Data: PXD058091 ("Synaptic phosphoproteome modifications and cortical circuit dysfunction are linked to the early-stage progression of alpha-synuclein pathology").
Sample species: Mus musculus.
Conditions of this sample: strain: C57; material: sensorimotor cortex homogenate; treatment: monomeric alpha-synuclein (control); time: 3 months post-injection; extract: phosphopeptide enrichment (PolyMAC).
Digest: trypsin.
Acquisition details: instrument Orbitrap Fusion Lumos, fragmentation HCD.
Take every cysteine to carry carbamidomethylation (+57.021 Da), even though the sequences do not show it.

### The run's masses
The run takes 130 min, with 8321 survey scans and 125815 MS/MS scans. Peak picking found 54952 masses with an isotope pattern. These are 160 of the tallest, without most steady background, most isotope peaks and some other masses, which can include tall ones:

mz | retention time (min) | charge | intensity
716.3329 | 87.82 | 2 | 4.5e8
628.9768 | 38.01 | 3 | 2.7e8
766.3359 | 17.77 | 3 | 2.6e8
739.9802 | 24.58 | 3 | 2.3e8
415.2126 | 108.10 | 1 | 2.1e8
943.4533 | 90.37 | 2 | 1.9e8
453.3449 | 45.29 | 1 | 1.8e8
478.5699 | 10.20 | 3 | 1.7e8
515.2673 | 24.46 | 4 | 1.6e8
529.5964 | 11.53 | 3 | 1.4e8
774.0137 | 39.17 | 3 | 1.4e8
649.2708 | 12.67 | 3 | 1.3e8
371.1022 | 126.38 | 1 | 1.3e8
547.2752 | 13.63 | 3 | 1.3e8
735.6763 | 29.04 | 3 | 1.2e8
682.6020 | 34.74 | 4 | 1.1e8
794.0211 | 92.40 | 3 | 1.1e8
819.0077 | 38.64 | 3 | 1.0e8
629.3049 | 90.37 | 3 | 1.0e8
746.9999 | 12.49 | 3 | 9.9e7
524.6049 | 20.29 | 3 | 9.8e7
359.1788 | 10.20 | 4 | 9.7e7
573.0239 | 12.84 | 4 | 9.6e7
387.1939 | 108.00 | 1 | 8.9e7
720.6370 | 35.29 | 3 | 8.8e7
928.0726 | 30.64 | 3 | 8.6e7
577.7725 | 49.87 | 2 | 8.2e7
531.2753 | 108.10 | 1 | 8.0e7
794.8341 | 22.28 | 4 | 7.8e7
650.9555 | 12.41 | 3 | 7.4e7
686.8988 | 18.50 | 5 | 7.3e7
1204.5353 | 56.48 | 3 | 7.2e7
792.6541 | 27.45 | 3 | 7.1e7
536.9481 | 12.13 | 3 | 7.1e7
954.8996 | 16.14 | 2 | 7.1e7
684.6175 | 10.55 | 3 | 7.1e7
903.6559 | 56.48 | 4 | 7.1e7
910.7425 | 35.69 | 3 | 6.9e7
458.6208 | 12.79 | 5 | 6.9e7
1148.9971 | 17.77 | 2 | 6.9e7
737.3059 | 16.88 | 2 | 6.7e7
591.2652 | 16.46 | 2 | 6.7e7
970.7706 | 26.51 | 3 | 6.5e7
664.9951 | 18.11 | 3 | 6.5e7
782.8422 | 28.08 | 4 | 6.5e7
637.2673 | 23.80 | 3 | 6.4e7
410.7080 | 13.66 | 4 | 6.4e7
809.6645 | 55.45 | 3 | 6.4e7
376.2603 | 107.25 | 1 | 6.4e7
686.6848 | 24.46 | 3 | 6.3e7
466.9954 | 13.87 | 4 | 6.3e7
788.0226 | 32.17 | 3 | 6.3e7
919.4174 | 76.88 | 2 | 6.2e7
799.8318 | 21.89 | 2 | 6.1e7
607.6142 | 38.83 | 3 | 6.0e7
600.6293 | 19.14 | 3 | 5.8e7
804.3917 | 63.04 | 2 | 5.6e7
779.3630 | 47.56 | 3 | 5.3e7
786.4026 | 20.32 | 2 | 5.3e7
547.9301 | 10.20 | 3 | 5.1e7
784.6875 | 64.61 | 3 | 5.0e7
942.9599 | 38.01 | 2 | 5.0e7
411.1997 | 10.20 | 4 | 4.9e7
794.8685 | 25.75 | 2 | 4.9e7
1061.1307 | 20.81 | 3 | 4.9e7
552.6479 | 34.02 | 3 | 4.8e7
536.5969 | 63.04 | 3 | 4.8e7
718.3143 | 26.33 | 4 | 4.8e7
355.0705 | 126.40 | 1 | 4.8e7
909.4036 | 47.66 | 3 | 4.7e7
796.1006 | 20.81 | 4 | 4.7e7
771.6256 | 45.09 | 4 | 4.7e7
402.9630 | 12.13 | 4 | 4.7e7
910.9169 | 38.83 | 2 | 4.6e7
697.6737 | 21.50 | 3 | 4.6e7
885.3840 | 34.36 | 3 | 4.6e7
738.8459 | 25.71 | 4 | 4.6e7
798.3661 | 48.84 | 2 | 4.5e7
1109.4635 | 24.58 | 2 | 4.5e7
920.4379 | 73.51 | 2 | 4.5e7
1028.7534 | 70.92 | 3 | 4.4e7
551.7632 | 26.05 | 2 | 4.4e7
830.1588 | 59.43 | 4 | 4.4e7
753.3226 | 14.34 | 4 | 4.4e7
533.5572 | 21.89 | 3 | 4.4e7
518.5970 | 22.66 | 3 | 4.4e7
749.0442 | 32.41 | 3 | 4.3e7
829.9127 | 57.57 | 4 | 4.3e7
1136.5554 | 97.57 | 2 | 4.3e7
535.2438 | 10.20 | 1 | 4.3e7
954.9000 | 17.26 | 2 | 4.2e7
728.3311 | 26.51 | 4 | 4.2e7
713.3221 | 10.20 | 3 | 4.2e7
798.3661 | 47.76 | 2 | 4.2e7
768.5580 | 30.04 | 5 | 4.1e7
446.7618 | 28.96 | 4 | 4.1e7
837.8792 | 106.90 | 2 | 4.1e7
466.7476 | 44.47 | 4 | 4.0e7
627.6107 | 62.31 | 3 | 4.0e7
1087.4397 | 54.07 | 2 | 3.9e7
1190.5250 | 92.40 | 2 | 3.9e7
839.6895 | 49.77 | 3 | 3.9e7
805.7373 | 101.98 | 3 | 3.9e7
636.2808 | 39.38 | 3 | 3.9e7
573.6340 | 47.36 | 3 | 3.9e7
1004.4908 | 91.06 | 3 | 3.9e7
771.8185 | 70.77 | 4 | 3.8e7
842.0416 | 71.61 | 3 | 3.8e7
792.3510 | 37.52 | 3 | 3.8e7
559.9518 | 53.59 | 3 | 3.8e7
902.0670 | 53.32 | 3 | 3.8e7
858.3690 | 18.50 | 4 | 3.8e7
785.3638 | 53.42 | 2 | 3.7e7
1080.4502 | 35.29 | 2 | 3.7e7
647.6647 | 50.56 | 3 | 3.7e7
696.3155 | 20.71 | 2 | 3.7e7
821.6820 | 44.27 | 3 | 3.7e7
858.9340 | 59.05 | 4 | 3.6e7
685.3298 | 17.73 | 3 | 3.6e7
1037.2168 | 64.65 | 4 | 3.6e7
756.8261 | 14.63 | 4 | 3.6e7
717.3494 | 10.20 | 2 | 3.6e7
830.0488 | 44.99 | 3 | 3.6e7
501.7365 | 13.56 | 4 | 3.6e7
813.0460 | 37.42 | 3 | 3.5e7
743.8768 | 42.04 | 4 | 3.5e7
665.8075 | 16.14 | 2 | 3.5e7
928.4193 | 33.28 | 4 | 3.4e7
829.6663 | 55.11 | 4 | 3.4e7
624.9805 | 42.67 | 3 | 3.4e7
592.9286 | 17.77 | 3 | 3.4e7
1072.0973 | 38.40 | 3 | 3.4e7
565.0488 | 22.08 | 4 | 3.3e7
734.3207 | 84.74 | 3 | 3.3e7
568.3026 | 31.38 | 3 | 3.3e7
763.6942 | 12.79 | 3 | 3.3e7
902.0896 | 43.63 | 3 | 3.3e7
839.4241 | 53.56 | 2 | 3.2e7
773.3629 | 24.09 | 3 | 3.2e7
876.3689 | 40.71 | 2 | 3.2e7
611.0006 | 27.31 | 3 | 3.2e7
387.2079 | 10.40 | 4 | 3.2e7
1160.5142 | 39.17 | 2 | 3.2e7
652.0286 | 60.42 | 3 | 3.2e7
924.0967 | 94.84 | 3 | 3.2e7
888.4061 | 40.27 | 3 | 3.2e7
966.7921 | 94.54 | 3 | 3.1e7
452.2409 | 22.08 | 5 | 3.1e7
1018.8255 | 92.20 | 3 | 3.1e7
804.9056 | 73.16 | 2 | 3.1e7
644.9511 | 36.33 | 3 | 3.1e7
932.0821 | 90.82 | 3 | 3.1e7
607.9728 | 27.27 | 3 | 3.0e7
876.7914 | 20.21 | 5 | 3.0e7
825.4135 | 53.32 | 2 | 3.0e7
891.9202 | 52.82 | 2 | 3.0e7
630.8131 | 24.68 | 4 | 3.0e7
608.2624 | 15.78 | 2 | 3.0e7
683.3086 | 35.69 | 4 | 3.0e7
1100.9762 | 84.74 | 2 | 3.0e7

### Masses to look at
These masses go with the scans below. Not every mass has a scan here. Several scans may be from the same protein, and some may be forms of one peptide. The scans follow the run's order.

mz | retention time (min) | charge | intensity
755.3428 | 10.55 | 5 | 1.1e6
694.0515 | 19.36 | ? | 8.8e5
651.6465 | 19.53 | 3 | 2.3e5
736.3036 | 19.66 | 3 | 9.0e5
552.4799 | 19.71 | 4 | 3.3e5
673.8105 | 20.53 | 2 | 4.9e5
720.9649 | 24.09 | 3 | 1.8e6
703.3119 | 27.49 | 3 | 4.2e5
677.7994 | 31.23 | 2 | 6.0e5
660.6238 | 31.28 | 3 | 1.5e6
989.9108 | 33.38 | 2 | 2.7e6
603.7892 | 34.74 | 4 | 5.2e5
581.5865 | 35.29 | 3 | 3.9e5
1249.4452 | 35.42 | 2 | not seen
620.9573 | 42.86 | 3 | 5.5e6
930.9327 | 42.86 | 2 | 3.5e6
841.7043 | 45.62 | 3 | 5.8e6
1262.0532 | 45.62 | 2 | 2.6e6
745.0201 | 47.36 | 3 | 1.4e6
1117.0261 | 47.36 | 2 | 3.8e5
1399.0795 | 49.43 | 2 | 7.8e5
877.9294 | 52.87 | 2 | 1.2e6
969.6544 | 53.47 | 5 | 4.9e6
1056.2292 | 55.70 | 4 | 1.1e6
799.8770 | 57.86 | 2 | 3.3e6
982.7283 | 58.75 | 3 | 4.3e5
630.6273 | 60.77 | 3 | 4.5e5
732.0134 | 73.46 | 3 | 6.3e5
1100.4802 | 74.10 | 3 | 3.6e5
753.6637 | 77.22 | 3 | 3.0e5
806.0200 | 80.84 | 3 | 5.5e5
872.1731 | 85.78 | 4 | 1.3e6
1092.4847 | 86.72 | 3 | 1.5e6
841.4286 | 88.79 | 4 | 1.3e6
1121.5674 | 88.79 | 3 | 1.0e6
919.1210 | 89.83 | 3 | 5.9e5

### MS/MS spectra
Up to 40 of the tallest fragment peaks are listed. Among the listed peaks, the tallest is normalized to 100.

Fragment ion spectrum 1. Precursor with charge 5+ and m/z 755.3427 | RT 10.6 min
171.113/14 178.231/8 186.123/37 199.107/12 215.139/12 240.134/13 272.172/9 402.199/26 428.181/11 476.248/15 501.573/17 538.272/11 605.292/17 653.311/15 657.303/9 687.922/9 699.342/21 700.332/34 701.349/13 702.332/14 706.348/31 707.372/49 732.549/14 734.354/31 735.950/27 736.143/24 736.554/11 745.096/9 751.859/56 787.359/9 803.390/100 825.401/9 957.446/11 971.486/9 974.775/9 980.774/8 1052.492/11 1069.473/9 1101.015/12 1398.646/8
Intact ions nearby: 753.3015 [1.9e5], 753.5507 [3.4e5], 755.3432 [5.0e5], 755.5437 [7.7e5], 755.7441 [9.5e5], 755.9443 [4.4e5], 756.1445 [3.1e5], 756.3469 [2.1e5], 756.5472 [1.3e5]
Fragment assignments:
- 476.248: y5
- 605.292: y6
- 706.348: y7
- 803.390: y8
- 402.199: y8++
- 538.272: y11++
- 751.859: y16++
- 501.573: y16+++
- 1052.492: y23++
- 1101.015: y24++
- 734.354: y24+++
- 701.349: b6
- 971.486: y10-NH3
- 215.139: a2
- 171.113: int(PT-CO)
- 186.123: int(GK)
- 199.107: int(PT)
- 428.181: int(PTGGD)
Peptide: LEKSDQSSTEDS[+79.9663]GKPTGGNSGKPTGGDSGKPTEAGSNK (confidence 15%); else LEKSDQSS[+79.9663]TEDSGKPTGGNSGKPTGGDSGKPTEAGSNK (confidence 15%); else LEKSDQS[+79.9663]STEDSGKPTGGNSGKPTGGDSGKPTEAGSNK (confidence 10%); else LEKSDQSST[+79.9663]EDSGKPTGGNSGKPTGGDSGKPTEAGSNK (confidence 10%); else something else (confidence 50%)
The fragments leave the site open.

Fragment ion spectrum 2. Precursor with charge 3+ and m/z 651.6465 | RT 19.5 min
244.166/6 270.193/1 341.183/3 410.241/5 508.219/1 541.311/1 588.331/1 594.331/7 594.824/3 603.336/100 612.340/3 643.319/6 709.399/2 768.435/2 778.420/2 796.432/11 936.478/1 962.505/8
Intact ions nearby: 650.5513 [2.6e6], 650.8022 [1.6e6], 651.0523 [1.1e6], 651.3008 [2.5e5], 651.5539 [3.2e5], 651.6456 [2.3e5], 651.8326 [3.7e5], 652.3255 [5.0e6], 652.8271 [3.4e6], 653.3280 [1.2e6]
Fragment assignments:
- 796.432: b8
- 778.420: b8-H2O
Peptide: RNGALLGNHVNHVNS[+79.9663]DR (confidence 60%); else something else (confidence 40%)

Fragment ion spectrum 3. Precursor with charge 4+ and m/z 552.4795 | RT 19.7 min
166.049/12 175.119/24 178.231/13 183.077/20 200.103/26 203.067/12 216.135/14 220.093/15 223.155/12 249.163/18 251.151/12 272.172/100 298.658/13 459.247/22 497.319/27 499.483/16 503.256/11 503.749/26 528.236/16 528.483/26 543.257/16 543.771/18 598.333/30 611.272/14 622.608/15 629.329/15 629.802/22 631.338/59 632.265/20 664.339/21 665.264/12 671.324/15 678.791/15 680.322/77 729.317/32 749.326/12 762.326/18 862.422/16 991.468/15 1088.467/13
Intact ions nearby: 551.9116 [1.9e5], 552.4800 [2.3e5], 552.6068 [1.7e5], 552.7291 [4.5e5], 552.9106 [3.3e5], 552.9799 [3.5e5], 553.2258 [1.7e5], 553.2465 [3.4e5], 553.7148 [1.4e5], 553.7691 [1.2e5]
Fragment assignments:
- 175.119: y1
- 272.172: y2
- 629.329: y5
- 543.257: b6
- 680.322: b7
Peptide: KQGGGDHQIHS[+79.9663]AS[+79.9663]DDEIPR (confidence 90%)

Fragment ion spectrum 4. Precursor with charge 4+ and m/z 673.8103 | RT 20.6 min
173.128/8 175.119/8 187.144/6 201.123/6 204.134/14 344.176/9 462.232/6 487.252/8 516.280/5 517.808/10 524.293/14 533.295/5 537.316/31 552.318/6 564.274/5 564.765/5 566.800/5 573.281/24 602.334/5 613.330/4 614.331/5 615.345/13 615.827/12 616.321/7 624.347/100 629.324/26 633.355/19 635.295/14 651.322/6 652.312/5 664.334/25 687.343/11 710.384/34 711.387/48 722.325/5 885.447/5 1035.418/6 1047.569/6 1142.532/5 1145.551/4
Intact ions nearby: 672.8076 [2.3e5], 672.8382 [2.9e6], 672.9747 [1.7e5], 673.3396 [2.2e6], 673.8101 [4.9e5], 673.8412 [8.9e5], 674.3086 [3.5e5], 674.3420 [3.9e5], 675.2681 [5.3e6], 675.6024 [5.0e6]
Fragment assignments:
- 175.119: y1
- 462.232: y4
- 687.343: y6
- 344.176: y6++
- 885.447: y8
- 1142.532: b11
Peptide: AKPAAQSEEETATS[+79.9663]PAASPTPQSAER (confidence 25%); else AKPAAQSEEETATSPAAS[+79.9663]PTPQSAER (confidence 25%); else something else (confidence 50%)
The fragments leave the site open.

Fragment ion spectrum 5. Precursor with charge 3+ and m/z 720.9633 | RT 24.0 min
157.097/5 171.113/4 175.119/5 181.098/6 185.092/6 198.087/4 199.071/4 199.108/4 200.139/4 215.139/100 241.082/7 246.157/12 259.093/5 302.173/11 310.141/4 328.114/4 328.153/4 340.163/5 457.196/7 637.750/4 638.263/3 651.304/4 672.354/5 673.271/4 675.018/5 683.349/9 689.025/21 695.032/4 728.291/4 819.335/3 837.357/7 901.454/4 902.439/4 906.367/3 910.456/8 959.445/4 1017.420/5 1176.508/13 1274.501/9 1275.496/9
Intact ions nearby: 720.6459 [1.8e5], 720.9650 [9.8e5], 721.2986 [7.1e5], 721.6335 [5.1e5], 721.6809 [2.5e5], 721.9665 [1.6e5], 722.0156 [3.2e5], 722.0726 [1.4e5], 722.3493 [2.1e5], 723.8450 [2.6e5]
Fragment assignments:
- 215.139: y2
- 302.173: y3
- 1274.501: b12
- 637.750: b12++
- 340.163: b4-H3PO4
- 1176.508: b12-H3PO4
- 728.291: b14-NH3++
- 157.097: int(SP-CO)
- 171.113: int(PT-CO)
- 181.098: int(PT-H2O)
- 185.092: int(SP)
- 199.108: int(PT)
- 241.082: int(EE-H2O)
- 259.093: int(EE)
- 310.141: int(PTE-H2O)
- 328.153: int(PTE)
- 457.196: int(PTEE)
- 673.271: int(PTEEES)
- 1275.496: b12 iso1
Peptide: AAQS[+79.9663]PQQHSSGDPTEEESPV (confidence 40%); else AAQSPQQHSS[+79.9663]GDPTEEESPV (confidence 10%); else AAQSPQQHS[+79.9663]SGDPTEEESPV (confidence 5%); else something else (confidence 45%)
The fragments leave the site open.

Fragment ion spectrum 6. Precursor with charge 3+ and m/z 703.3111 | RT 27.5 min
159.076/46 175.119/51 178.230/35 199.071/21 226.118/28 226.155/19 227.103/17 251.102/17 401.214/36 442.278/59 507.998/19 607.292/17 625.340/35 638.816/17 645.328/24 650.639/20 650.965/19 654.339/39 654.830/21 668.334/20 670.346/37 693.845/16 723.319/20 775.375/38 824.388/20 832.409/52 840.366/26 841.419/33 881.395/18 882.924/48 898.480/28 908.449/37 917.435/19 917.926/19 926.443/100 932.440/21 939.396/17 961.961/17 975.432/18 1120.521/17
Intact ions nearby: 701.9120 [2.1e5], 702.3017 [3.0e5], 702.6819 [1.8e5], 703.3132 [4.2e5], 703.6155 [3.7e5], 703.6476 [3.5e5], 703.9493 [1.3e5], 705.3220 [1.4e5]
Fragment assignments:
- 175.119: y1
- 401.214: y3
- 881.395: y14++
- 975.432: y16++
- 159.076: b2
- 607.292: y5-H3PO4
- 908.449: y8-H3PO4
- 775.375: y13-H3PO4++
- 832.409: y14-H3PO4++
- 882.924: y15-H3PO4++
- 926.443: y16-H3PO4++
- 961.961: y17-H3PO4++
- 227.103: int(PE)
Peptide: SASTNCLRPDTSLHS[+79.9663]PER (confidence 95%)

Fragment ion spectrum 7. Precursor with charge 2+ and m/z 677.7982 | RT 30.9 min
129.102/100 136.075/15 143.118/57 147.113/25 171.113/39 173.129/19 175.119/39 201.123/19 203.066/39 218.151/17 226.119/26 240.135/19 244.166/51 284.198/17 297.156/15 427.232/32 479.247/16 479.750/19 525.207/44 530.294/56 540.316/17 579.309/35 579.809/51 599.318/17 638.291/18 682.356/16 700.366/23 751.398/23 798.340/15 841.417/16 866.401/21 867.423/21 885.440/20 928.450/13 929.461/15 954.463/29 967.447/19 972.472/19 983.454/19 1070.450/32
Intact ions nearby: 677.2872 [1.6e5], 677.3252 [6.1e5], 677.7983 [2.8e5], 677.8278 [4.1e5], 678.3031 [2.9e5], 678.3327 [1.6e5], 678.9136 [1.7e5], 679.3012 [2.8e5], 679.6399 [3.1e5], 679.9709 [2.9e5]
Fragment assignments:
- 147.113: y1
- 244.166: y2
- 525.207: y5
- 638.291: y6
- 866.401: y8
- 967.447: y9
- 203.066: b2
- 129.102: y1-H2O
- 427.232: y5-H3PO4
- 540.316: y6-H3PO4
- 284.198: int(LIG)
Peptide: SDANTDLIGGS[+79.9663]PK (confidence 99%)

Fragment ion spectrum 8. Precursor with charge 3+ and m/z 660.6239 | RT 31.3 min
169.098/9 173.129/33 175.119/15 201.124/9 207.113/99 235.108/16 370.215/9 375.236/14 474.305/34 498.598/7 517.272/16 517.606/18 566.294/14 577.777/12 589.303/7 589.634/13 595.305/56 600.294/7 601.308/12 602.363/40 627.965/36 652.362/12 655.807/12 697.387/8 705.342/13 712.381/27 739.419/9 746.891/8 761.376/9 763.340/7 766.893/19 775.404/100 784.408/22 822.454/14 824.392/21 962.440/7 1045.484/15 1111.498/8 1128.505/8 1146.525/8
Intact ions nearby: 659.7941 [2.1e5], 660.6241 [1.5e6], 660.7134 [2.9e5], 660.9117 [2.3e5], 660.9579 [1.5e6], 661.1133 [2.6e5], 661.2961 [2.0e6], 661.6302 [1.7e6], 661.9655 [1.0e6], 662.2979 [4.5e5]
Fragment assignments:
- 175.119: y1
- 375.236: y3
- 474.305: y4
- 602.363: y5
- 739.419: y6
- 370.215: y6++
- 577.777: y9++
- 761.376: y12++
- 235.108: b2
- 822.454: y7-H3PO4
- 712.381: y12-H3PO4++
- 824.392: y14-H3PO4++
- 207.113: a2
- 627.965: prec-H3PO4+++
- 173.129: int(VT-CO)
- 201.124: int(VT)
Peptide: SFGS[+79.9663]PNRAYT[+79.9663]HQVVTR (confidence 95%)

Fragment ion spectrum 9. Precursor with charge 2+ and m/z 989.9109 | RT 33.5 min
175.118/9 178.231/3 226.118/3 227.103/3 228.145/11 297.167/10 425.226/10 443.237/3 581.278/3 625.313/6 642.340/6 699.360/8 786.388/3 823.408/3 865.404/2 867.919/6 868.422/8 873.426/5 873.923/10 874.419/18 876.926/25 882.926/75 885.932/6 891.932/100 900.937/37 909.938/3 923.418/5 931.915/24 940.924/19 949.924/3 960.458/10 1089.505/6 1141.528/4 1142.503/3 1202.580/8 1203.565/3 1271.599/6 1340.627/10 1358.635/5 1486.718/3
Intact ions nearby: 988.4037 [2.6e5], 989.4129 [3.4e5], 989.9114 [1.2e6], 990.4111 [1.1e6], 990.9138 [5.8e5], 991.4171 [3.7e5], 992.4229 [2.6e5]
Fragment assignments:
- 175.118: y1
- 642.340: y5
- 699.360: y6
- 786.388: y7
- 873.426: y8
- 960.458: y9
- 1089.505: y10
- 1202.580: y11
- 228.145: b2
- 625.313: y5-NH3
- 1271.599: y12-H3PO4
- 1358.635: y13-H3PO4
- 297.167: b3-H3PO4
- 425.226: b4-H3PO4
- 940.924: prec-H3PO4++
Peptide: RAS[+79.9663]QSS[+79.9663]LESSSGPPCIR (confidence 70%); else RAS[+79.9663]QS[+79.9663]SLESSSGPPCIR (confidence 20%); else RASQS[+79.9663]S[+79.9663]LESSSGPPCIR (confidence 5%)
The fragments leave the site open.

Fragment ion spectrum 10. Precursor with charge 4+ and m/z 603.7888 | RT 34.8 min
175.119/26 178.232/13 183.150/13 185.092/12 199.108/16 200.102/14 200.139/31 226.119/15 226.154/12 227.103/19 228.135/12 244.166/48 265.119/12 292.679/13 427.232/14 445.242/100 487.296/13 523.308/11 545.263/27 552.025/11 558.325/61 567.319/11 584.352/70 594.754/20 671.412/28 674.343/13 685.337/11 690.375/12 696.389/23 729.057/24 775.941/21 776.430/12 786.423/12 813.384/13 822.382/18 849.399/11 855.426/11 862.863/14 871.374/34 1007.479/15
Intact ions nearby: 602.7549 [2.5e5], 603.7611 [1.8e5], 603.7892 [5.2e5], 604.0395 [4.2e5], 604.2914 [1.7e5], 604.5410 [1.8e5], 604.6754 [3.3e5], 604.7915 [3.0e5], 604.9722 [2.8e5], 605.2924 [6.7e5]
Fragment assignments:
- 244.166: y2
- 445.242: y5
- 558.325: y6
- 671.412: y7
- 871.374: b16++
- 226.154: y2-H2O
- 427.232: y5-H2O
- 855.426: b8-H3PO4
- 822.382: b16-H3PO4++
- 862.863: b16-NH3++
- 228.135: int(IGG)
Peptide: S[+79.9663]KESLQEAGKSDANTDLIGGSPK (confidence 50%); else SKES[+79.9663]LQEAGKSDANTDLIGGSPK (confidence 35%); else something else (confidence 15%)
The fragments leave the site open.

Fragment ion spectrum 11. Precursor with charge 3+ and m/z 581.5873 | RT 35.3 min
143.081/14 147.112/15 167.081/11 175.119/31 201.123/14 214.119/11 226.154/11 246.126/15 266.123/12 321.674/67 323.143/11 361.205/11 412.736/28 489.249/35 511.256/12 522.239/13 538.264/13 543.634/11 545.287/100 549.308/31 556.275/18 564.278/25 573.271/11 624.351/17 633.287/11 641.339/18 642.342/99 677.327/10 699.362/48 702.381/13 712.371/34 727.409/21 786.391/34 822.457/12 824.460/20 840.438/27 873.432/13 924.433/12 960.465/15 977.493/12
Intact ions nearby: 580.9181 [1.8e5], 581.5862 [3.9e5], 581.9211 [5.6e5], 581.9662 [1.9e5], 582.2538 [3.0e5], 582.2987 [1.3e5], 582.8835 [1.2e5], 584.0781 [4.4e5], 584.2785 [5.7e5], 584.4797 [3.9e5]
Fragment assignments:
- 175.119: y1
- 545.287: y4
- 642.342: y5
- 321.674: y5++
- 699.362: y6
- 786.391: y7
- 873.432: y8
- 960.465: y9
- 556.275: b6-H3PO4
Peptide: ASQSS[+79.9663]LESSSGPPCIR (confidence 35%); else ASQS[+79.9663]SLESSSGPPCIR (confidence 30%); else AS[+79.9663]QSSLESSSGPPCIR (confidence 25%)
The fragments leave the site open.
Further peaks fit a co-eluting peptide: GQHQAHSLER (2+), giving b5 522.239, y5 641.339, y6 712.371, y7 840.438, y8 977.493

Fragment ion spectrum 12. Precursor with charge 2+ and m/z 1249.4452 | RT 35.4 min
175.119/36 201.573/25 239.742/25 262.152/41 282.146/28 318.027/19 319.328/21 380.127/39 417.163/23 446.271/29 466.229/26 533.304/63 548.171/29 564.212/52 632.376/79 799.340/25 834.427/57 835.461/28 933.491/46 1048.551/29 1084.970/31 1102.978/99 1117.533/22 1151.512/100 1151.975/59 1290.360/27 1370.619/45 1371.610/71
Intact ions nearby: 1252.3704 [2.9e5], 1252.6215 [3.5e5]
Fragment assignments:
- 175.119: y1
- 262.152: y2
- 446.271: y4
- 533.304: y5
- 632.376: y6
- 834.427: y8
- 933.491: y9
- 548.171: b5
- 1117.533: y11-H3PO4
- 417.163: int(DVSD)
Peptide: SCDNASAKS[+79.9663]S[+79.9663]DS[+79.9663]DVSDVSAISR (confidence 40%); else SCDNAS[+79.9663]AKS[+79.9663]SDS[+79.9663]DVSDVSAISR (confidence 20%); else SCDNAS[+79.9663]AKSS[+79.9663]DS[+79.9663]DVSDVSAISR (confidence 10%); else something else (confidence 30%)
The fragments leave the site open.

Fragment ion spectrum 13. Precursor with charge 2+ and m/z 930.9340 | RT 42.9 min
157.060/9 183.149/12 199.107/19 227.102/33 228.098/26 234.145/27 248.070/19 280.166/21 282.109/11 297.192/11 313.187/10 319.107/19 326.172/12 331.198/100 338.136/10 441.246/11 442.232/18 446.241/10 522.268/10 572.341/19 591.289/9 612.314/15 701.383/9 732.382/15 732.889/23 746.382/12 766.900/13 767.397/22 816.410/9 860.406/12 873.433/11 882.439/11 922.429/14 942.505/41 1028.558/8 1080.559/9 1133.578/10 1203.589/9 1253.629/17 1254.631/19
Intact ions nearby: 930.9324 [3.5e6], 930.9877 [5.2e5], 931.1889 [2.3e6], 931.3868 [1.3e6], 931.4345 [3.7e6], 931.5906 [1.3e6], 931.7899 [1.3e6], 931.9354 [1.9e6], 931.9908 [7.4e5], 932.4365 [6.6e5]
Fragment assignments:
- 234.145: y2
- 331.198: y3
- 746.382: y6
- 942.505: y8
- 1253.629: y11
- 732.382: y13++
- 313.187: y3-H2O
- 441.246: y4-H2O
- 442.232: y4-NH3
- 766.900: y14-H3PO4++
- 522.268: int(PISSH)
- 612.314: int(PVTWQ)
- 732.889: y13++ iso1
- 767.397: y14-H3PO4++ iso1
- 1254.631: y11 iso1
Peptide: ETS[+79.9663]PISSHPVTWQPSK (confidence 90%)

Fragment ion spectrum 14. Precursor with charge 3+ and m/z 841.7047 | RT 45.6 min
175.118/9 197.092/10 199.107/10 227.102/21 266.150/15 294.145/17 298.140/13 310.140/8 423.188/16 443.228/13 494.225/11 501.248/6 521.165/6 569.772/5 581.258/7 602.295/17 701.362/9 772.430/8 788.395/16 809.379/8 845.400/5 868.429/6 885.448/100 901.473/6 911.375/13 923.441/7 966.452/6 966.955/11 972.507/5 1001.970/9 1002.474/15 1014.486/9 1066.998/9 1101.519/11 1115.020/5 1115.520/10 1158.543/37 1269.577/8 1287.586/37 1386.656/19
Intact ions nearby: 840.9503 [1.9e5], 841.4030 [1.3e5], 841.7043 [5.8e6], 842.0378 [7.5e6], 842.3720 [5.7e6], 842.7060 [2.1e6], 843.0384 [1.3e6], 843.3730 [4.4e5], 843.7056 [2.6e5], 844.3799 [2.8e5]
Fragment assignments:
- 175.118: y1
- 501.248: y3
- 602.295: y4
- 701.362: y5
- 788.395: y6
- 885.448: y7
- 443.228: y7++
- 1014.486: y8
- 1101.519: y9
- 1158.543: y10
- 1287.586: y11
- 1386.656: y12
- 966.452: y18++
- 1001.970: y19++
- 1115.020: y21++
- 521.165: b4
- 1269.577: y11-H2O
- 197.092: b2-H3PO4
- 294.145: b3-H3PO4
- 423.188: b4-H3PO4
- 494.225: b5-H3PO4
- 581.258: b6-H3PO4
- 911.375: b10-H3PO4
- 569.772: b12-H3PO4++
- 199.107: int(PE-CO)
- 227.102: int(PE)
- 298.140: int(PEA)
- 966.955: y18++ iso1
- 1002.474: y19++ iso1
- 1115.520: y21++ iso1
Peptide: [+42.0106]-AT[+79.9663]PEASGSGEKVEGSEPSVTYYR (confidence 99%)

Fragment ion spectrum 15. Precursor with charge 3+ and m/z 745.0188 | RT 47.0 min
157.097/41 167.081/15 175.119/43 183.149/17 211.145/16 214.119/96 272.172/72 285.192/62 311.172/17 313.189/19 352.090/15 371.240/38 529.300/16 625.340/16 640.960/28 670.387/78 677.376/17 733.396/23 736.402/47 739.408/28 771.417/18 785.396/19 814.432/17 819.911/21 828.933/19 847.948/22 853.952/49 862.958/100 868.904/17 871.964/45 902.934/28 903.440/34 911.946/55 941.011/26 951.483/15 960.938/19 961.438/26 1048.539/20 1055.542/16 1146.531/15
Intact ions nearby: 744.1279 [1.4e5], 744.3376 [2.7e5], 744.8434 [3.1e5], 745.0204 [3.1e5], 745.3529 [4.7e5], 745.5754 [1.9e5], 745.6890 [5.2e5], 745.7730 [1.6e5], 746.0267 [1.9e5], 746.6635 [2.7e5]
Fragment assignments:
- 175.119: y1
- 371.240: y3
- 670.387: y6
- 1146.531: y10
- 785.396: y14++
- 868.904: y15++
- 960.938: y17++
- 157.097: b2
- 214.119: b3
- 313.189: b4
- 739.408: y7-H3PO4
- 951.483: y9-H3PO4
- 1048.539: y10-H3PO4
- 736.402: y14-H3PO4++
- 819.911: y15-H3PO4++
- 911.946: y17-H3PO4++
- 285.192: a4
- 352.090: int(PSS[+79.9663])
- 961.438: y17++ iso1
Peptide: GVGVPSS[+79.9663]PVRAPPDS[+79.9663]PTTPVR (confidence 98%)

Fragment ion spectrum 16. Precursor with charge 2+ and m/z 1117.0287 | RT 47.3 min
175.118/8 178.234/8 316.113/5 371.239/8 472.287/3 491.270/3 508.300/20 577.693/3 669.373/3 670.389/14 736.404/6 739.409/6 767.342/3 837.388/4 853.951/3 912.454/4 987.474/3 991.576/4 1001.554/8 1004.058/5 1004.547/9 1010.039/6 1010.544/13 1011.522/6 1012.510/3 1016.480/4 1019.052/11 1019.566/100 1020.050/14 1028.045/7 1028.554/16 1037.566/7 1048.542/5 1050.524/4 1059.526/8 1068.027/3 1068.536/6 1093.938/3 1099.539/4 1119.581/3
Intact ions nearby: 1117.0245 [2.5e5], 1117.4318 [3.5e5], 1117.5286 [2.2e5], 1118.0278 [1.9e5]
The same neutral mass as scan 15, in a different charge state and at about the same time. The peaks in common include that scan's y1, y3 and y6.
Fragment assignments:
- 175.118: y1
- 371.239: y3
- 472.287: y4
- 670.389: y6
- 837.388: y7
- 1016.480: b10
- 739.409: y7-H3PO4
- 1048.542: y10-H3PO4
- 1119.581: y11-H3PO4
- 736.404: y14-H3PO4++
- 1068.027: prec-H3PO4++
- 1068.536: prec-H3PO4++ iso1
Peptide: GVGVPSS[+79.9663]PVRAPPDS[+79.9663]PTTPVR (confidence 75%); else GVGVPS[+79.9663]SPVRAPPDS[+79.9663]PTTPVR (confidence 15%)
The fragments leave the site open.

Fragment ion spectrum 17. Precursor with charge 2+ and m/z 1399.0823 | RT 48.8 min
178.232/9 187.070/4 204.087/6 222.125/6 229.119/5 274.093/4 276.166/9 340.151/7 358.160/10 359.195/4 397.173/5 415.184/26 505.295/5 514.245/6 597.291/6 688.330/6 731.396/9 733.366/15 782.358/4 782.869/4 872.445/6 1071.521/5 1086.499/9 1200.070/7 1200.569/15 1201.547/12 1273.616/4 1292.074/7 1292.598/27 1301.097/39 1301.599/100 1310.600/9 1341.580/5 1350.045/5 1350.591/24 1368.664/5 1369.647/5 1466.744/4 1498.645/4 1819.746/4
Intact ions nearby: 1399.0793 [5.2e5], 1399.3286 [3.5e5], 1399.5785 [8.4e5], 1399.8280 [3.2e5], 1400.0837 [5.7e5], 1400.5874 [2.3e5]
Fragment assignments:
- 276.166: y2
- 688.330: b6
- 1086.499: b10
- 1201.547: b11
- 1498.645: b14-H3PO4
Peptide: SDISERPSVDDVES[+79.9663]ETGS[+79.9663]TGALETR (confidence 20%); else SDISERPSVDDVES[+79.9663]ETGST[+79.9663]GALETR (confidence 10%); else SDISERPSVDDVES[+79.9663]ET[+79.9663]GSTGALETR (confidence 10%); else SDISERPSVDDVESET[+79.9663]GS[+79.9663]TGALETR (confidence 5%); else something else (confidence 55%)
The fragments leave the site open.

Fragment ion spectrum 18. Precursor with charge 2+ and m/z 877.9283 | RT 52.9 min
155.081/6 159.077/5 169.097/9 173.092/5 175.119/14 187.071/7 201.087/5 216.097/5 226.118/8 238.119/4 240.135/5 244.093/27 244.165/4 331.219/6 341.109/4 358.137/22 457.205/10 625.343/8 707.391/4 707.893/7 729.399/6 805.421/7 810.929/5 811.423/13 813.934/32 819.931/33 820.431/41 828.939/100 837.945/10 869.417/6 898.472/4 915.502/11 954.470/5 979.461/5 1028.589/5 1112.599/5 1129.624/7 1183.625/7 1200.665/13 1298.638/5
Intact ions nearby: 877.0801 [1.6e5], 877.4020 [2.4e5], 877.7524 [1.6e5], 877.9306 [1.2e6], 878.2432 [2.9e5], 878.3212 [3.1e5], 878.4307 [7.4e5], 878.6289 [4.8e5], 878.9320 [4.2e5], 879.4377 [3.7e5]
Fragment assignments:
- 175.119: y1
- 331.219: y2
- 1298.638: y11
- 244.093: b2
- 358.137: b3
- 457.205: b4
- 729.399: y6-H3PO4
- 915.502: y8-H3PO4
- 1028.589: y9-H3PO4
- 1129.624: y10-H3PO4
- 1200.665: y11-H3PO4
- 707.391: y13-H3PO4++
- 341.109: b3-NH3
- 216.097: a2
- 828.939: prec-H3PO4++
- 869.417: prec-NH3++
- 155.081: int(AT-H2O)
- 173.092: int(AT)
- 707.893: y13-H3PO4++ iso1
Peptide: NENVATLSVSS[+79.9663]LERR (confidence 50%); else NENVATLSVS[+79.9663]SLERR (confidence 40%); else NENVATLS[+79.9663]VSSLERR (confidence 5%)
The fragments leave the site open.

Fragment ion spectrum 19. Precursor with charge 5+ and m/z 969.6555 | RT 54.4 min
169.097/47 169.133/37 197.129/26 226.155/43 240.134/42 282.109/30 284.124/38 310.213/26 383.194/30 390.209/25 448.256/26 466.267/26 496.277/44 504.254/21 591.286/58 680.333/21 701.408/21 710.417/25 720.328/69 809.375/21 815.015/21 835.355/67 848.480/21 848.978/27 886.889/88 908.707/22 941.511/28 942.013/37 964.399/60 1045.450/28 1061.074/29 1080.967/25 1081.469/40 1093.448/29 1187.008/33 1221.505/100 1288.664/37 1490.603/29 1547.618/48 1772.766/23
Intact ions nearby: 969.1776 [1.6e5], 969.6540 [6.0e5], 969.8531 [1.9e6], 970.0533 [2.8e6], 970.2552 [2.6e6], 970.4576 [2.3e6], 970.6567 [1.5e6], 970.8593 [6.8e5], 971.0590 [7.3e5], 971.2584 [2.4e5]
Fragment assignments: no assignments
Peptide: none found

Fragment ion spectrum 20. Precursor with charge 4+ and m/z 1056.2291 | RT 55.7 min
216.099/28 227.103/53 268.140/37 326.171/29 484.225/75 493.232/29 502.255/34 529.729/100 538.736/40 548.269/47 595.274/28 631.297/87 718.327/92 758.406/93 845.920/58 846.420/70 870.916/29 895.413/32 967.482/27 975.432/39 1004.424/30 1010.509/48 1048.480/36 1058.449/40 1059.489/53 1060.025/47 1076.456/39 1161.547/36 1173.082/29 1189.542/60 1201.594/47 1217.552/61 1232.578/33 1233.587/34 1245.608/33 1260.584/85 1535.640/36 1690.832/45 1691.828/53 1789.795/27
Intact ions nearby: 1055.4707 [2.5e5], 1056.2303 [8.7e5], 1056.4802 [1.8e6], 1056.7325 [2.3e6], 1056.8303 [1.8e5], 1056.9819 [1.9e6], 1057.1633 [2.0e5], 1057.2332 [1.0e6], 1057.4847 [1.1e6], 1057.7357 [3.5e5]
Fragment assignments:
- 548.269: y5
- 758.406: y7
- 268.140: b2
- 502.255: b4
- 631.297: b5
- 718.327: b6
- 1076.456: b9
- 538.736: b9++
- 1189.542: b10
- 595.274: b10++
- 1260.584: b11
- 1535.640: b13
- 1217.552: b22++
- 1690.832: y15-H3PO4
- 845.920: y15-H3PO4++
- 1058.449: b9-H2O
- 529.729: b9-H2O++
- 1161.547: a10
- 216.099: int(SQ)
- 227.103: int(PE)
- 326.171: int(PEV)
- 846.420: y15-H3PO4++ iso1
- 1691.828: y15-H3PO4 iso1
Peptide: [-17.0265]-QRPHESPCTLACDTSGPEVSQIPCRPQPQS[+79.9663]PLGSQEK (confidence 90%)

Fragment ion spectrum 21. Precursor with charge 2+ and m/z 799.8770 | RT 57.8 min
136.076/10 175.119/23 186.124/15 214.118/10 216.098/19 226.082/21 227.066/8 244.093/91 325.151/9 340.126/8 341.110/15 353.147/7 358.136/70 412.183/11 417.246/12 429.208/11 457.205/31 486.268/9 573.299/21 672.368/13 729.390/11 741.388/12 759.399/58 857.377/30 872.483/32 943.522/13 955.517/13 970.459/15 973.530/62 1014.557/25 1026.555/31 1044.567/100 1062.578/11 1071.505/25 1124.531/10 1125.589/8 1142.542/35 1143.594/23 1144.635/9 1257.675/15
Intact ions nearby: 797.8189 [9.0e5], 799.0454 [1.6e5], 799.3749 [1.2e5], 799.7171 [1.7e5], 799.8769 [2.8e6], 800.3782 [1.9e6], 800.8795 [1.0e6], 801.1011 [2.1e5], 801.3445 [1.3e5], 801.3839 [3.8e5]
Fragment assignments:
- 175.119: y1
- 417.246: y3
- 857.377: y7
- 970.459: y8
- 1071.505: y9
- 1142.542: y10
- 244.093: b2
- 358.136: b3
- 457.205: b4
- 486.268: y4-H3PO4
- 573.299: y5-H3PO4
- 672.368: y6-H3PO4
- 759.399: y7-H3PO4
- 872.483: y8-H3PO4
- 973.530: y9-H3PO4
- 1044.567: y10-H3PO4
- 1124.531: y10-H2O
- 1257.675: y12-H3PO4
- 226.082: b2-H2O
- 227.066: b2-NH3
- 340.126: b3-H2O
- 341.110: b3-NH3
- 216.098: a2
- 429.208: a4
- 186.124: int(NV-CO)
- 214.118: int(NV)
Peptide: NENVATLSVSS[+79.9663]LER (confidence 95%)

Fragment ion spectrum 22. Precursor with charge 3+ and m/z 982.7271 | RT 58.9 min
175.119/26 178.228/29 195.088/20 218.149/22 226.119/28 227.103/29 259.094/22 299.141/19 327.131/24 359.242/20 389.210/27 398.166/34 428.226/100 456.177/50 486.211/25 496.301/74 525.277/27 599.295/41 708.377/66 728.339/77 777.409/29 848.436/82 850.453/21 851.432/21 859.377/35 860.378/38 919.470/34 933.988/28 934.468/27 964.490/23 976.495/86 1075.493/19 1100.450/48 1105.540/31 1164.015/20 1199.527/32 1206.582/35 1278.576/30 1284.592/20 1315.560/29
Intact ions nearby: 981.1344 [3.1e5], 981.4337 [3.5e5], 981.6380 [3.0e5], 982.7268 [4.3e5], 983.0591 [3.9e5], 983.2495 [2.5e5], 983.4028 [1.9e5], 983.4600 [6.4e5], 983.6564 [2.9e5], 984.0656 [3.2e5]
Fragment assignments:
- 175.119: y1
- 359.242: y3
- 496.301: y4
- 708.377: y6
- 195.088: b2
- 486.211: b4
- 599.295: b5
- 728.339: b6
- 859.377: b7
- 777.409: y7-H3PO4
- 848.436: y8-H3PO4
- 919.470: y9-H3PO4
- 976.495: y10-H3PO4
- 1105.540: y11-H3PO4
- 1206.582: y12-H3PO4
- 1100.450: b10-H3PO4
- 1199.527: b11-H3PO4
- 860.378: b7 iso1
Peptide: HGYQLEMGS[+79.9663]DVDTETEGAAS[+79.9663]PDHALR (confidence 80%); else HGYQLEMGSDVDT[+79.9663]ETEGAAS[+79.9663]PDHALR (confidence 15%)
The fragments leave the site open.

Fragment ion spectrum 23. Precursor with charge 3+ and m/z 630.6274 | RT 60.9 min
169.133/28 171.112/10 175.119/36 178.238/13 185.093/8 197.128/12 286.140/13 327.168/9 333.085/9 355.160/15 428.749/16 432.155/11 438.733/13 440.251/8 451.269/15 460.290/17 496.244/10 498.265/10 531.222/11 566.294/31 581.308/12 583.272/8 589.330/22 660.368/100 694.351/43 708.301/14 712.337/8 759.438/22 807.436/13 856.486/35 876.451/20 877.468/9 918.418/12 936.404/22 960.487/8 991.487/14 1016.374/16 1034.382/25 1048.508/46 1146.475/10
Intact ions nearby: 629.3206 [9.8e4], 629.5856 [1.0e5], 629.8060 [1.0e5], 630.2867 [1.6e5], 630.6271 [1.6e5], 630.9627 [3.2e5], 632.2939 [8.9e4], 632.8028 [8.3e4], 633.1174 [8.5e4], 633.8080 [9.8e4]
Fragment assignments:
- 175.119: y1
- 460.290: y4
- 589.330: y5
- 660.368: y6
- 759.438: y7
- 856.486: y8
- 428.749: y8++
- 1034.382: b9
- 708.301: b7-H3PO4
- 936.404: b9-H3PO4
- 1016.374: b9-H2O
- 169.133: int(PV-CO)
- 171.112: int(GL)
- 197.128: int(PV)
- 286.140: int(N[+0.9840]GL)
Peptide: ES[+79.9663]HLSN[+0.9840]GLDPVAETAIR (confidence 90%)

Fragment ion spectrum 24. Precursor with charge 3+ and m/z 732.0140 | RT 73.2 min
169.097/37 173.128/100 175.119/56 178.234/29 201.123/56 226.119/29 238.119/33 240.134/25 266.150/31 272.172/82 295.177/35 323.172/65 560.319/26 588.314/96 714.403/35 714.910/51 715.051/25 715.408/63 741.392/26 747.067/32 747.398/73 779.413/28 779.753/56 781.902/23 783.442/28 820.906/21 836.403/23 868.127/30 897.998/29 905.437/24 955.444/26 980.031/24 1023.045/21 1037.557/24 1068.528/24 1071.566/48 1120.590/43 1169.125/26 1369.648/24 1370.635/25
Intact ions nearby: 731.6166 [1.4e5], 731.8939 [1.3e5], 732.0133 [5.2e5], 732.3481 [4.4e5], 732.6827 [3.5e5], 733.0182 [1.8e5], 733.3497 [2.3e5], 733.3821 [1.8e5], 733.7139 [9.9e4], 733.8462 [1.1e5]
Fragment assignments:
- 175.119: y1
- 272.172: y2
- 201.123: b2
- 955.444: y8-H3PO4
- 1068.528: y9-H3PO4
- 1369.648: y12-H3PO4
- 820.906: y15-H3PO4++
- 173.128: a2
- 240.134: int(PAA)
Peptide: SLSPAATVTAELHYEQGS[+79.9663]PR (confidence 90%)

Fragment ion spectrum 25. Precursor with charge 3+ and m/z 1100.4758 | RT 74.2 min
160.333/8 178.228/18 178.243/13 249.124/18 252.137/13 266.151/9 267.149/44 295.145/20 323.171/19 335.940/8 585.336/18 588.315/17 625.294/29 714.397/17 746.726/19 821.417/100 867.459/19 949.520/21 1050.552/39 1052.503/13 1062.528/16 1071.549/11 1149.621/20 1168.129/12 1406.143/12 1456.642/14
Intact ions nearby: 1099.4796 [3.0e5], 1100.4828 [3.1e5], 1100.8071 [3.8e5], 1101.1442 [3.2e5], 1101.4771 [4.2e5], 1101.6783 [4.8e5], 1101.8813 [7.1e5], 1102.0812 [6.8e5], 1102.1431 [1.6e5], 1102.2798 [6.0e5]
Fragment assignments: no assignments
Peptide: no reliable match

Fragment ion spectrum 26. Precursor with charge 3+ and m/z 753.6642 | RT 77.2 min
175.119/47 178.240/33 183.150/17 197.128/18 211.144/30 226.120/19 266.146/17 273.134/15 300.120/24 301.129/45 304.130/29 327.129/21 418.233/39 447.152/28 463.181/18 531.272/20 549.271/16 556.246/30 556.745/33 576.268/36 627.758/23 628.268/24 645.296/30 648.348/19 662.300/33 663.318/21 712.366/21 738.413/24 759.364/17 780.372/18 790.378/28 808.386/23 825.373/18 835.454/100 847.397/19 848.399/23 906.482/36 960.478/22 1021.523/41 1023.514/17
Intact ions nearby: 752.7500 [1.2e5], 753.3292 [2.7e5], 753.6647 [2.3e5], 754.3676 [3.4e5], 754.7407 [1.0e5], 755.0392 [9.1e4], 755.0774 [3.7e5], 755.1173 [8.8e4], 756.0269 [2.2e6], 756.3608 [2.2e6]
Fragment assignments:
- 738.413: y6
- 835.454: y7
- 418.233: y7++
- 906.482: y8
- 1021.523: y9
- 301.129: b2
- 645.296: b6
- 627.758: b11-H3PO4++
- 273.134: a2
- 300.120: int(PSD)
- 463.181: int(PSDY)
- 576.268: int(PSDYI)
Peptide: HYTVGSYDS[+79.9663]FDAPSDYIIK picked at isotope +1 (confidence 45%); else HYTVGSY[+79.9663]DSFDAPSDYIIK picked at isotope +1 (confidence 35%); else something else (confidence 20%)
The fragments leave the site open.

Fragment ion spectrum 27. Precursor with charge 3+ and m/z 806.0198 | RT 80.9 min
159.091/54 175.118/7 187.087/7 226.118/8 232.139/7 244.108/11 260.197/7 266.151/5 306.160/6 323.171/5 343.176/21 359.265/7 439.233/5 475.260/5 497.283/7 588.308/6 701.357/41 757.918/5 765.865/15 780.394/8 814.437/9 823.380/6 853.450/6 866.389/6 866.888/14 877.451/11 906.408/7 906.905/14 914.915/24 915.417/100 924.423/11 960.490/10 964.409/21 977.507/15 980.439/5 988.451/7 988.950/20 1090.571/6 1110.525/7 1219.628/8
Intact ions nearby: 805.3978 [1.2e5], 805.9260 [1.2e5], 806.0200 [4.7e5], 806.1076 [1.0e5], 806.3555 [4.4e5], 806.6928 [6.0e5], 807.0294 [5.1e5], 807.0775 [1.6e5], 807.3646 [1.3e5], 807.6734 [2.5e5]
Fragment assignments:
- 175.118: y1
- 232.139: y2
- 343.176: b3
- 964.409: b16++
- 866.389: y15-H3PO4++
- 914.915: y16-H3PO4++
- 988.451: y17-H3PO4++
- 915.417: b16-H3PO4++
- 244.108: int(GW)
- 159.091: imm W
Peptide: VGWFPSDCLEEVANRS[+79.9663]QEGR (confidence 45%); else VGWFPS[+79.9663]DCLEEVANRSQEGR (confidence 45%)
The fragments leave the site open.

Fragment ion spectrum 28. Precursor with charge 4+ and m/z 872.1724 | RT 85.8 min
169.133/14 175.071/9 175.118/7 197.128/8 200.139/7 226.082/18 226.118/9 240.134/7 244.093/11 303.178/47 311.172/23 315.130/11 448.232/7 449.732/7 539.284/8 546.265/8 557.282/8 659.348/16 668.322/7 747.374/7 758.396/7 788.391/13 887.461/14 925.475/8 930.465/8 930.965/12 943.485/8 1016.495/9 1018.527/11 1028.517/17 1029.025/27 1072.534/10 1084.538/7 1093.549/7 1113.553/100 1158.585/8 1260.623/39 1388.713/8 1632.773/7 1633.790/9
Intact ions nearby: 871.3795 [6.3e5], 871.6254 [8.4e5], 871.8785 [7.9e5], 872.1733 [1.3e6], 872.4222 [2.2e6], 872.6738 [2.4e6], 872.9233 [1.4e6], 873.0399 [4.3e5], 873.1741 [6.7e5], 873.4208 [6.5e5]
Fragment assignments:
- 175.118: y1
- 303.178: y2
- 546.265: y4
- 659.348: y5
- 788.391: y6
- 887.461: y7
- 1016.495: y8
- 1113.553: y9
- 557.282: y9++
- 1260.623: y10
- 1388.713: y11
- 1632.773: y13
- 930.465: y15++
- 1028.517: y17++
- 175.071: b2
- 1084.538: y18-NH3++
- 244.093: b3-H3PO4
- 315.130: b4-H3PO4
- 169.133: int(PV-CO)
- 197.128: int(PV)
- 311.172: int(PNV)
- 448.232: int(PNVH)
- 539.284: int(PVNID)
- 668.322: int(PVNIDE)
- 930.965: y15++ iso1
- 1029.025: y17++ iso1
Peptide: SSS[+79.9663]APNVHINTIEPVNIDEKFPEVELQDQR (confidence 50%); else SSSAPNVHINT[+79.9663]IEPVNIDEKFPEVELQDQR (confidence 40%); else S[+79.9663]SSAPNVHINTIEPVNIDEKFPEVELQDQR (confidence 5%)
The fragments leave the site open.

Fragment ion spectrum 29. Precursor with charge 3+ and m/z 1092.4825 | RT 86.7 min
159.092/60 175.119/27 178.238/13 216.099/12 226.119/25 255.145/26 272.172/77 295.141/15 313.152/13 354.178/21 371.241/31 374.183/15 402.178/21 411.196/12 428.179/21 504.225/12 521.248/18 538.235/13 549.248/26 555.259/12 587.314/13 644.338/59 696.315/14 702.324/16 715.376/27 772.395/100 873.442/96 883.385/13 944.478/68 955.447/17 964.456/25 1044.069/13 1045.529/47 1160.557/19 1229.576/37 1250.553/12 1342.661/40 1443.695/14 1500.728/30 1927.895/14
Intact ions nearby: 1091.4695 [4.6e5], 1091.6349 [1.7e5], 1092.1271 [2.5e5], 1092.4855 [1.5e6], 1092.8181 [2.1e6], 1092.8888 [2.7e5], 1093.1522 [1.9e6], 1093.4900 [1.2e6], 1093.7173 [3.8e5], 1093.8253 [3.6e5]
Fragment assignments:
- 175.119: y1
- 272.172: y2
- 371.241: y3
- 587.314: y5
- 644.338: y6
- 715.376: y7
- 772.395: y8
- 873.442: y9
- 944.478: y10
- 1045.529: y11
- 1160.557: y12
- 216.099: b3
- 402.178: b4
- 549.248: b5
- 696.315: b6
- 1250.553: b12
- 255.145: y2-NH3
- 1229.576: y13-H3PO4
- 1342.661: y14-H3PO4
- 1443.695: y15-H3PO4
- 1500.728: y16-H3PO4
- 1927.895: y20-H3PO4
- 964.456: y20-H3PO4++
- 374.183: a4
- 521.248: a5
- 226.119: int(PQ)
- 295.141: int(QPS-H2O)
- 313.152: int(QPS)
- 354.178: int(PQQ)
- 411.196: int(GPQQ)
- 428.179: int(PSQD)
- 159.092: imm W
Peptide: SGAWFFGSGPQQPSQDGTLS[+79.9663]DTATGAGSEVPR (confidence 99%)

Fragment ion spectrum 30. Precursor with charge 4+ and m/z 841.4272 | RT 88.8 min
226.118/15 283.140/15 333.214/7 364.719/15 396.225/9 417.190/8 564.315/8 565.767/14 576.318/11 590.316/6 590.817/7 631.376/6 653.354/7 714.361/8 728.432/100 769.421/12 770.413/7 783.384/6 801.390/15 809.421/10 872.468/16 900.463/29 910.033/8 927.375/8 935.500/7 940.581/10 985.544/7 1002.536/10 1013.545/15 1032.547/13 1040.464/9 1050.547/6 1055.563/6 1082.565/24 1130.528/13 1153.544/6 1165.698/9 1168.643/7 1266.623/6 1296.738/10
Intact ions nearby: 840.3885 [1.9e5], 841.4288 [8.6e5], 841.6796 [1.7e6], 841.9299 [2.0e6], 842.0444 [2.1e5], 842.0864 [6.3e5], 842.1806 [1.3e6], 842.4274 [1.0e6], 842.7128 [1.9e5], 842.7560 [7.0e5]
Fragment assignments:
- 333.214: y3
- 631.376: y6
- 728.432: y7
- 364.719: y7++
- 940.581: y9
- 1165.698: y11
- 417.190: b3
- 714.361: b6
- 801.390: b7
- 900.463: b8
- 1013.545: b9
- 783.384: b7-H2O
- 1082.565: b10-H3PO4
- 590.316: b11-H3PO4++
- 872.468: a8
- 226.118: int(PQ)
- 283.140: int(PGQ)
- 396.225: int(APQV)
- 590.817: b11-H3PO4++ iso1
Peptide: MERPSISVIS[+79.9663]PTS[+79.9663]PGALKDAPQVLPGQLSVK (confidence 75%); else MERPSISVIS[+79.9663]PT[+79.9663]SPGALKDAPQVLPGQLSVK (confidence 10%); else something else (confidence 15%)
The fragments leave the site open.

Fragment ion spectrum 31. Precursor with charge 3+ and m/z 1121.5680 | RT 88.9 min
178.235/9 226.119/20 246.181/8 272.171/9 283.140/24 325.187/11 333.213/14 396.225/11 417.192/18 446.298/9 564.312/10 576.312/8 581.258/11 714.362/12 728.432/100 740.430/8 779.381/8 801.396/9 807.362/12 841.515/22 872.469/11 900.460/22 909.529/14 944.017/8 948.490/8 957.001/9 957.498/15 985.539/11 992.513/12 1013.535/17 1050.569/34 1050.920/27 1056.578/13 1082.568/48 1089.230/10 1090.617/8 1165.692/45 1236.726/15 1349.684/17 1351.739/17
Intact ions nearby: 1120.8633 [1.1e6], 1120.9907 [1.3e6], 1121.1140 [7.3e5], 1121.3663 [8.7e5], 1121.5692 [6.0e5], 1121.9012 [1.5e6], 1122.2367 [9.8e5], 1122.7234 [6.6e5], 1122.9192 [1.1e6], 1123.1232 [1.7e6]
Fragment assignments:
- 246.181: y2
- 333.213: y3
- 446.298: y4
- 728.432: y7
- 841.515: y8
- 1165.692: y11
- 1236.726: y12
- 740.430: y14++
- 909.529: y18++
- 417.192: b3
- 714.362: b6
- 801.396: b7
- 900.460: b8
- 1013.535: b9
- 1082.568: b10-H3PO4
- 872.469: a8
- 226.119: int(PQ)
- 283.140: int(PGQ)
- 325.187: int(PQV)
- 396.225: int(APQV)
Peptide: MERPSISVIS[+79.9663]PTS[+79.9663]PGALKDAPQVLPGQLSVK (confidence 90%); else MERPSISVIS[+79.9663]PT[+79.9663]SPGALKDAPQVLPGQLSVK (confidence 10%)
The fragments leave the site open.

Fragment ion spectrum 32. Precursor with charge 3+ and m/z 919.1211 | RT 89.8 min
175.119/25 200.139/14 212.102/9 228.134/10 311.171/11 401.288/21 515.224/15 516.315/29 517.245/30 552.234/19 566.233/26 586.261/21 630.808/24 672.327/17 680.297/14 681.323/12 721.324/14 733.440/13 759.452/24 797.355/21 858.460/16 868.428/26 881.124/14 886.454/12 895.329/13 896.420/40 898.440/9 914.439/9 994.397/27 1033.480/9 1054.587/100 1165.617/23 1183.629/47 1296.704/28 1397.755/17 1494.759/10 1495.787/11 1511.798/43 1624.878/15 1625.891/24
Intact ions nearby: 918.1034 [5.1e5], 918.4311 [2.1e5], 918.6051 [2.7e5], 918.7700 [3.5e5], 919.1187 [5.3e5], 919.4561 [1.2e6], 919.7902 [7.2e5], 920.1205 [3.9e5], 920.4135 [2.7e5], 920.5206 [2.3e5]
Fragment assignments:
- 175.119: y1
- 401.288: y3
- 516.315: y4
- 858.460: y7
- 1054.587: y9
- 1183.629: y10
- 1296.704: y11
- 1397.755: y12
- 1511.798: y13
- 1624.878: y14
- 895.329: b8
- 994.397: b9
- 566.233: b10++
- 1165.617: y10-H2O
- 1494.759: y13-NH3
- 515.224: b5-H3PO4
- 586.261: b6-H3PO4
- 797.355: b8-H3PO4
- 896.420: b9-H3PO4
- 1033.480: b10-H3PO4
- 517.245: b10-H3PO4++
- 630.808: b12-H3PO4++
- 681.323: b13-H3PO4++
- 721.324: b13-H2O++
- 886.454: prec-H3PO4+++
- 200.139: int(IN-CO)
- 212.102: int(PN)
- 228.134: int(IN)
- 311.171: int(PNV)
- 1625.891: y14 iso1
Peptide: DRSSS[+79.9663]APNVHINTIEPVNIDDLIR (confidence 45%); else DRSS[+79.9663]SAPNVHINTIEPVNIDDLIR (confidence 25%); else DRS[+79.9663]SSAPNVHINTIEPVNIDDLIR (confidence 25%)
The fragments leave the site open.

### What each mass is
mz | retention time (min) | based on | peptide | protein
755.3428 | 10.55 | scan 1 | LEKSDQSSTEDS[+79.9663]GKPTGGNSGKPTGGDSGKPTEAGSNK (only a guess) | Tgoln1, if the peptide is right
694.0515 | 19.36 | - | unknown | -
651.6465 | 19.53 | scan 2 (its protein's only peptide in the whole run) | RNGALLGNHVNHVNS[+79.9663]DR (uncertain) | Cacna1d, if the peptide is right (rests on one peptide)
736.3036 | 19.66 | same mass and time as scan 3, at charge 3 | KQGGGDHQIHS[+79.9663]AS[+79.9663]DDEIPR | Btbd8
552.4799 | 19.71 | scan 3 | KQGGGDHQIHS[+79.9663]AS[+79.9663]DDEIPR | Btbd8
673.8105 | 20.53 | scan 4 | AKPAAQSEEETATS[+79.9663]PAASPTPQSAER (only a guess) | Eif3b, if the peptide is right
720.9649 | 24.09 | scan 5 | AAQS[+79.9663]PQQHSSGDPTEEESPV (only a guess) | Slc16a1, if the peptide is right
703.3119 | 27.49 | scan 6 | SASTNCLRPDTSLHS[+79.9663]PER | Rims1
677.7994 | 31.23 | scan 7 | SDANTDLIGGS[+79.9663]PK | Slc16a1
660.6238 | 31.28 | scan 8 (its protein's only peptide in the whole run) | SFGS[+79.9663]PNRAYT[+79.9663]HQVVTR | Cdk7 (rests on one peptide)
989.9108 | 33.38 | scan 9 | RAS[+79.9663]QSS[+79.9663]LESSSGPPCIR (site uncertain) | Rims1
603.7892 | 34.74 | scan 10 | S[+79.9663]KESLQEAGKSDANTDLIGGSPK (site uncertain) | Slc16a1
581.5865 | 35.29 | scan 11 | ASQSS[+79.9663]LESSSGPPCIR (site uncertain) | Rims1
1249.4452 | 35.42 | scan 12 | SCDNASAKS[+79.9663]S[+79.9663]DS[+79.9663]DVSDVSAISR (only a guess) | Rims1, if the peptide is right
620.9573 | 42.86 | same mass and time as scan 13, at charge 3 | ETS[+79.9663]PISSHPVTWQPSK | Rims1
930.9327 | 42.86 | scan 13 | ETS[+79.9663]PISSHPVTWQPSK | Rims1
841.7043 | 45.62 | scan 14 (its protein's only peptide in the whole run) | [+42.0106]-AT[+79.9663]PEASGSGEKVEGSEPSVTYYR | Cyb5b (rests on one peptide)
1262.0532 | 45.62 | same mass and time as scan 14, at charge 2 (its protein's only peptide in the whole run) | [+42.0106]-AT[+79.9663]PEASGSGEKVEGSEPSVTYYR | Cyb5b (rests on one peptide)
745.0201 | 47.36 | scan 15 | GVGVPSS[+79.9663]PVRAPPDS[+79.9663]PTTPVR | Ttbk1
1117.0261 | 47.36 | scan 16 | GVGVPSS[+79.9663]PVRAPPDS[+79.9663]PTTPVR (site uncertain) | Ttbk1
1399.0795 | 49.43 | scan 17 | SDISERPSVDDVES[+79.9663]ETGS[+79.9663]TGALETR (only a guess) | C2cd2l, if the peptide is right
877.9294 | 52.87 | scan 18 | NENVATLSVSS[+79.9663]LERR (site uncertain) | Adgrb1
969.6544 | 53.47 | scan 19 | unknown | -
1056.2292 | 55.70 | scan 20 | [-17.0265]-QRPHESPCTLACDTSGPEVSQIPCRPQPQS[+79.9663]PLGSQEK | Btbd8
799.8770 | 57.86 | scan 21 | NENVATLSVSS[+79.9663]LER | Adgrb1
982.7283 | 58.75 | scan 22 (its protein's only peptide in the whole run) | HGYQLEMGS[+79.9663]DVDTETEGAAS[+79.9663]PDHALR (site uncertain) | Tenm1 (rests on one peptide)
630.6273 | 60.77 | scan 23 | ES[+79.9663]HLSN[+0.9840]GLDPVAETAIR | C2cd2l
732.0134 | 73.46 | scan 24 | SLSPAATVTAELHYEQGS[+79.9663]PR | C2cd2l
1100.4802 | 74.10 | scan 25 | unknown | -
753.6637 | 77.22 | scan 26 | HYTVGSYDS[+79.9663]FDAPSDYIIK picked at isotope +1 (only a guess) | a variant or close relative of Shank1, if the peptide is right
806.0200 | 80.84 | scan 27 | VGWFPSDCLEEVANRS[+79.9663]QEGR (site uncertain) | Shank1
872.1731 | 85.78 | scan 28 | SSS[+79.9663]APNVHINTIEPVNIDEKFPEVELQDQR (site uncertain) | a variant or close relative of Braf
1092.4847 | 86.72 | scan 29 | SGAWFFGSGPQQPSQDGTLS[+79.9663]DTATGAGSEVPR | Rims1
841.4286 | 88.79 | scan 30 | MERPSISVIS[+79.9663]PTS[+79.9663]PGALKDAPQVLPGQLSVK (site uncertain) | Rims1
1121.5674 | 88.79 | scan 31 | MERPSISVIS[+79.9663]PTS[+79.9663]PGALKDAPQVLPGQLSVK (site uncertain) | Rims1
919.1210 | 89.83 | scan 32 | DRSSS[+79.9663]APNVHINTIEPVNIDDLIR (site uncertain) | Braf

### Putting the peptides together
- Scans 3 and 20: 2 peptides of BTB/POZ domain-containing protein 8 (Btbd8, D3YUB6). These scans cover residues 964-1000 and 1285-1303 of its 1751 residues.
- Scans 6, 9, 11, 13, 29, 30 and 31: 6 peptides of Regulating synaptic membrane exocytosis protein 1 (Rims1, Q99NE5). These scans cover residues 198-229, 411-426, 554-584, 885-902 and 1446-1462 of its 1463 residues. Scan 12 may belong here too.
- Scans 7 and 10: 2 peptides of Monocarboxylate transporter 1 (Slc16a1, P53986). These scans cover residues 210-232 of its 493 residues. Scan 5 may belong here too.
- Scans 18 and 21: 2 peptides of Adhesion G protein-coupled receptor B1 (Adgrb1, Q3UHD1). These scans cover residues 1457-1471 of its 1582 residues.
- Scans 23 and 24: 2 peptides of Phospholipid transfer protein C2CD2L (C2cd2l, Q80X80). These scans cover residues 394-413 and 498-514 of its 706 residues. Scan 17 may belong here too.
- Scans 28 and 32: 2 peptides of Serine/threonine-protein kinase B-raf (Braf, P28028) or of its close relatives.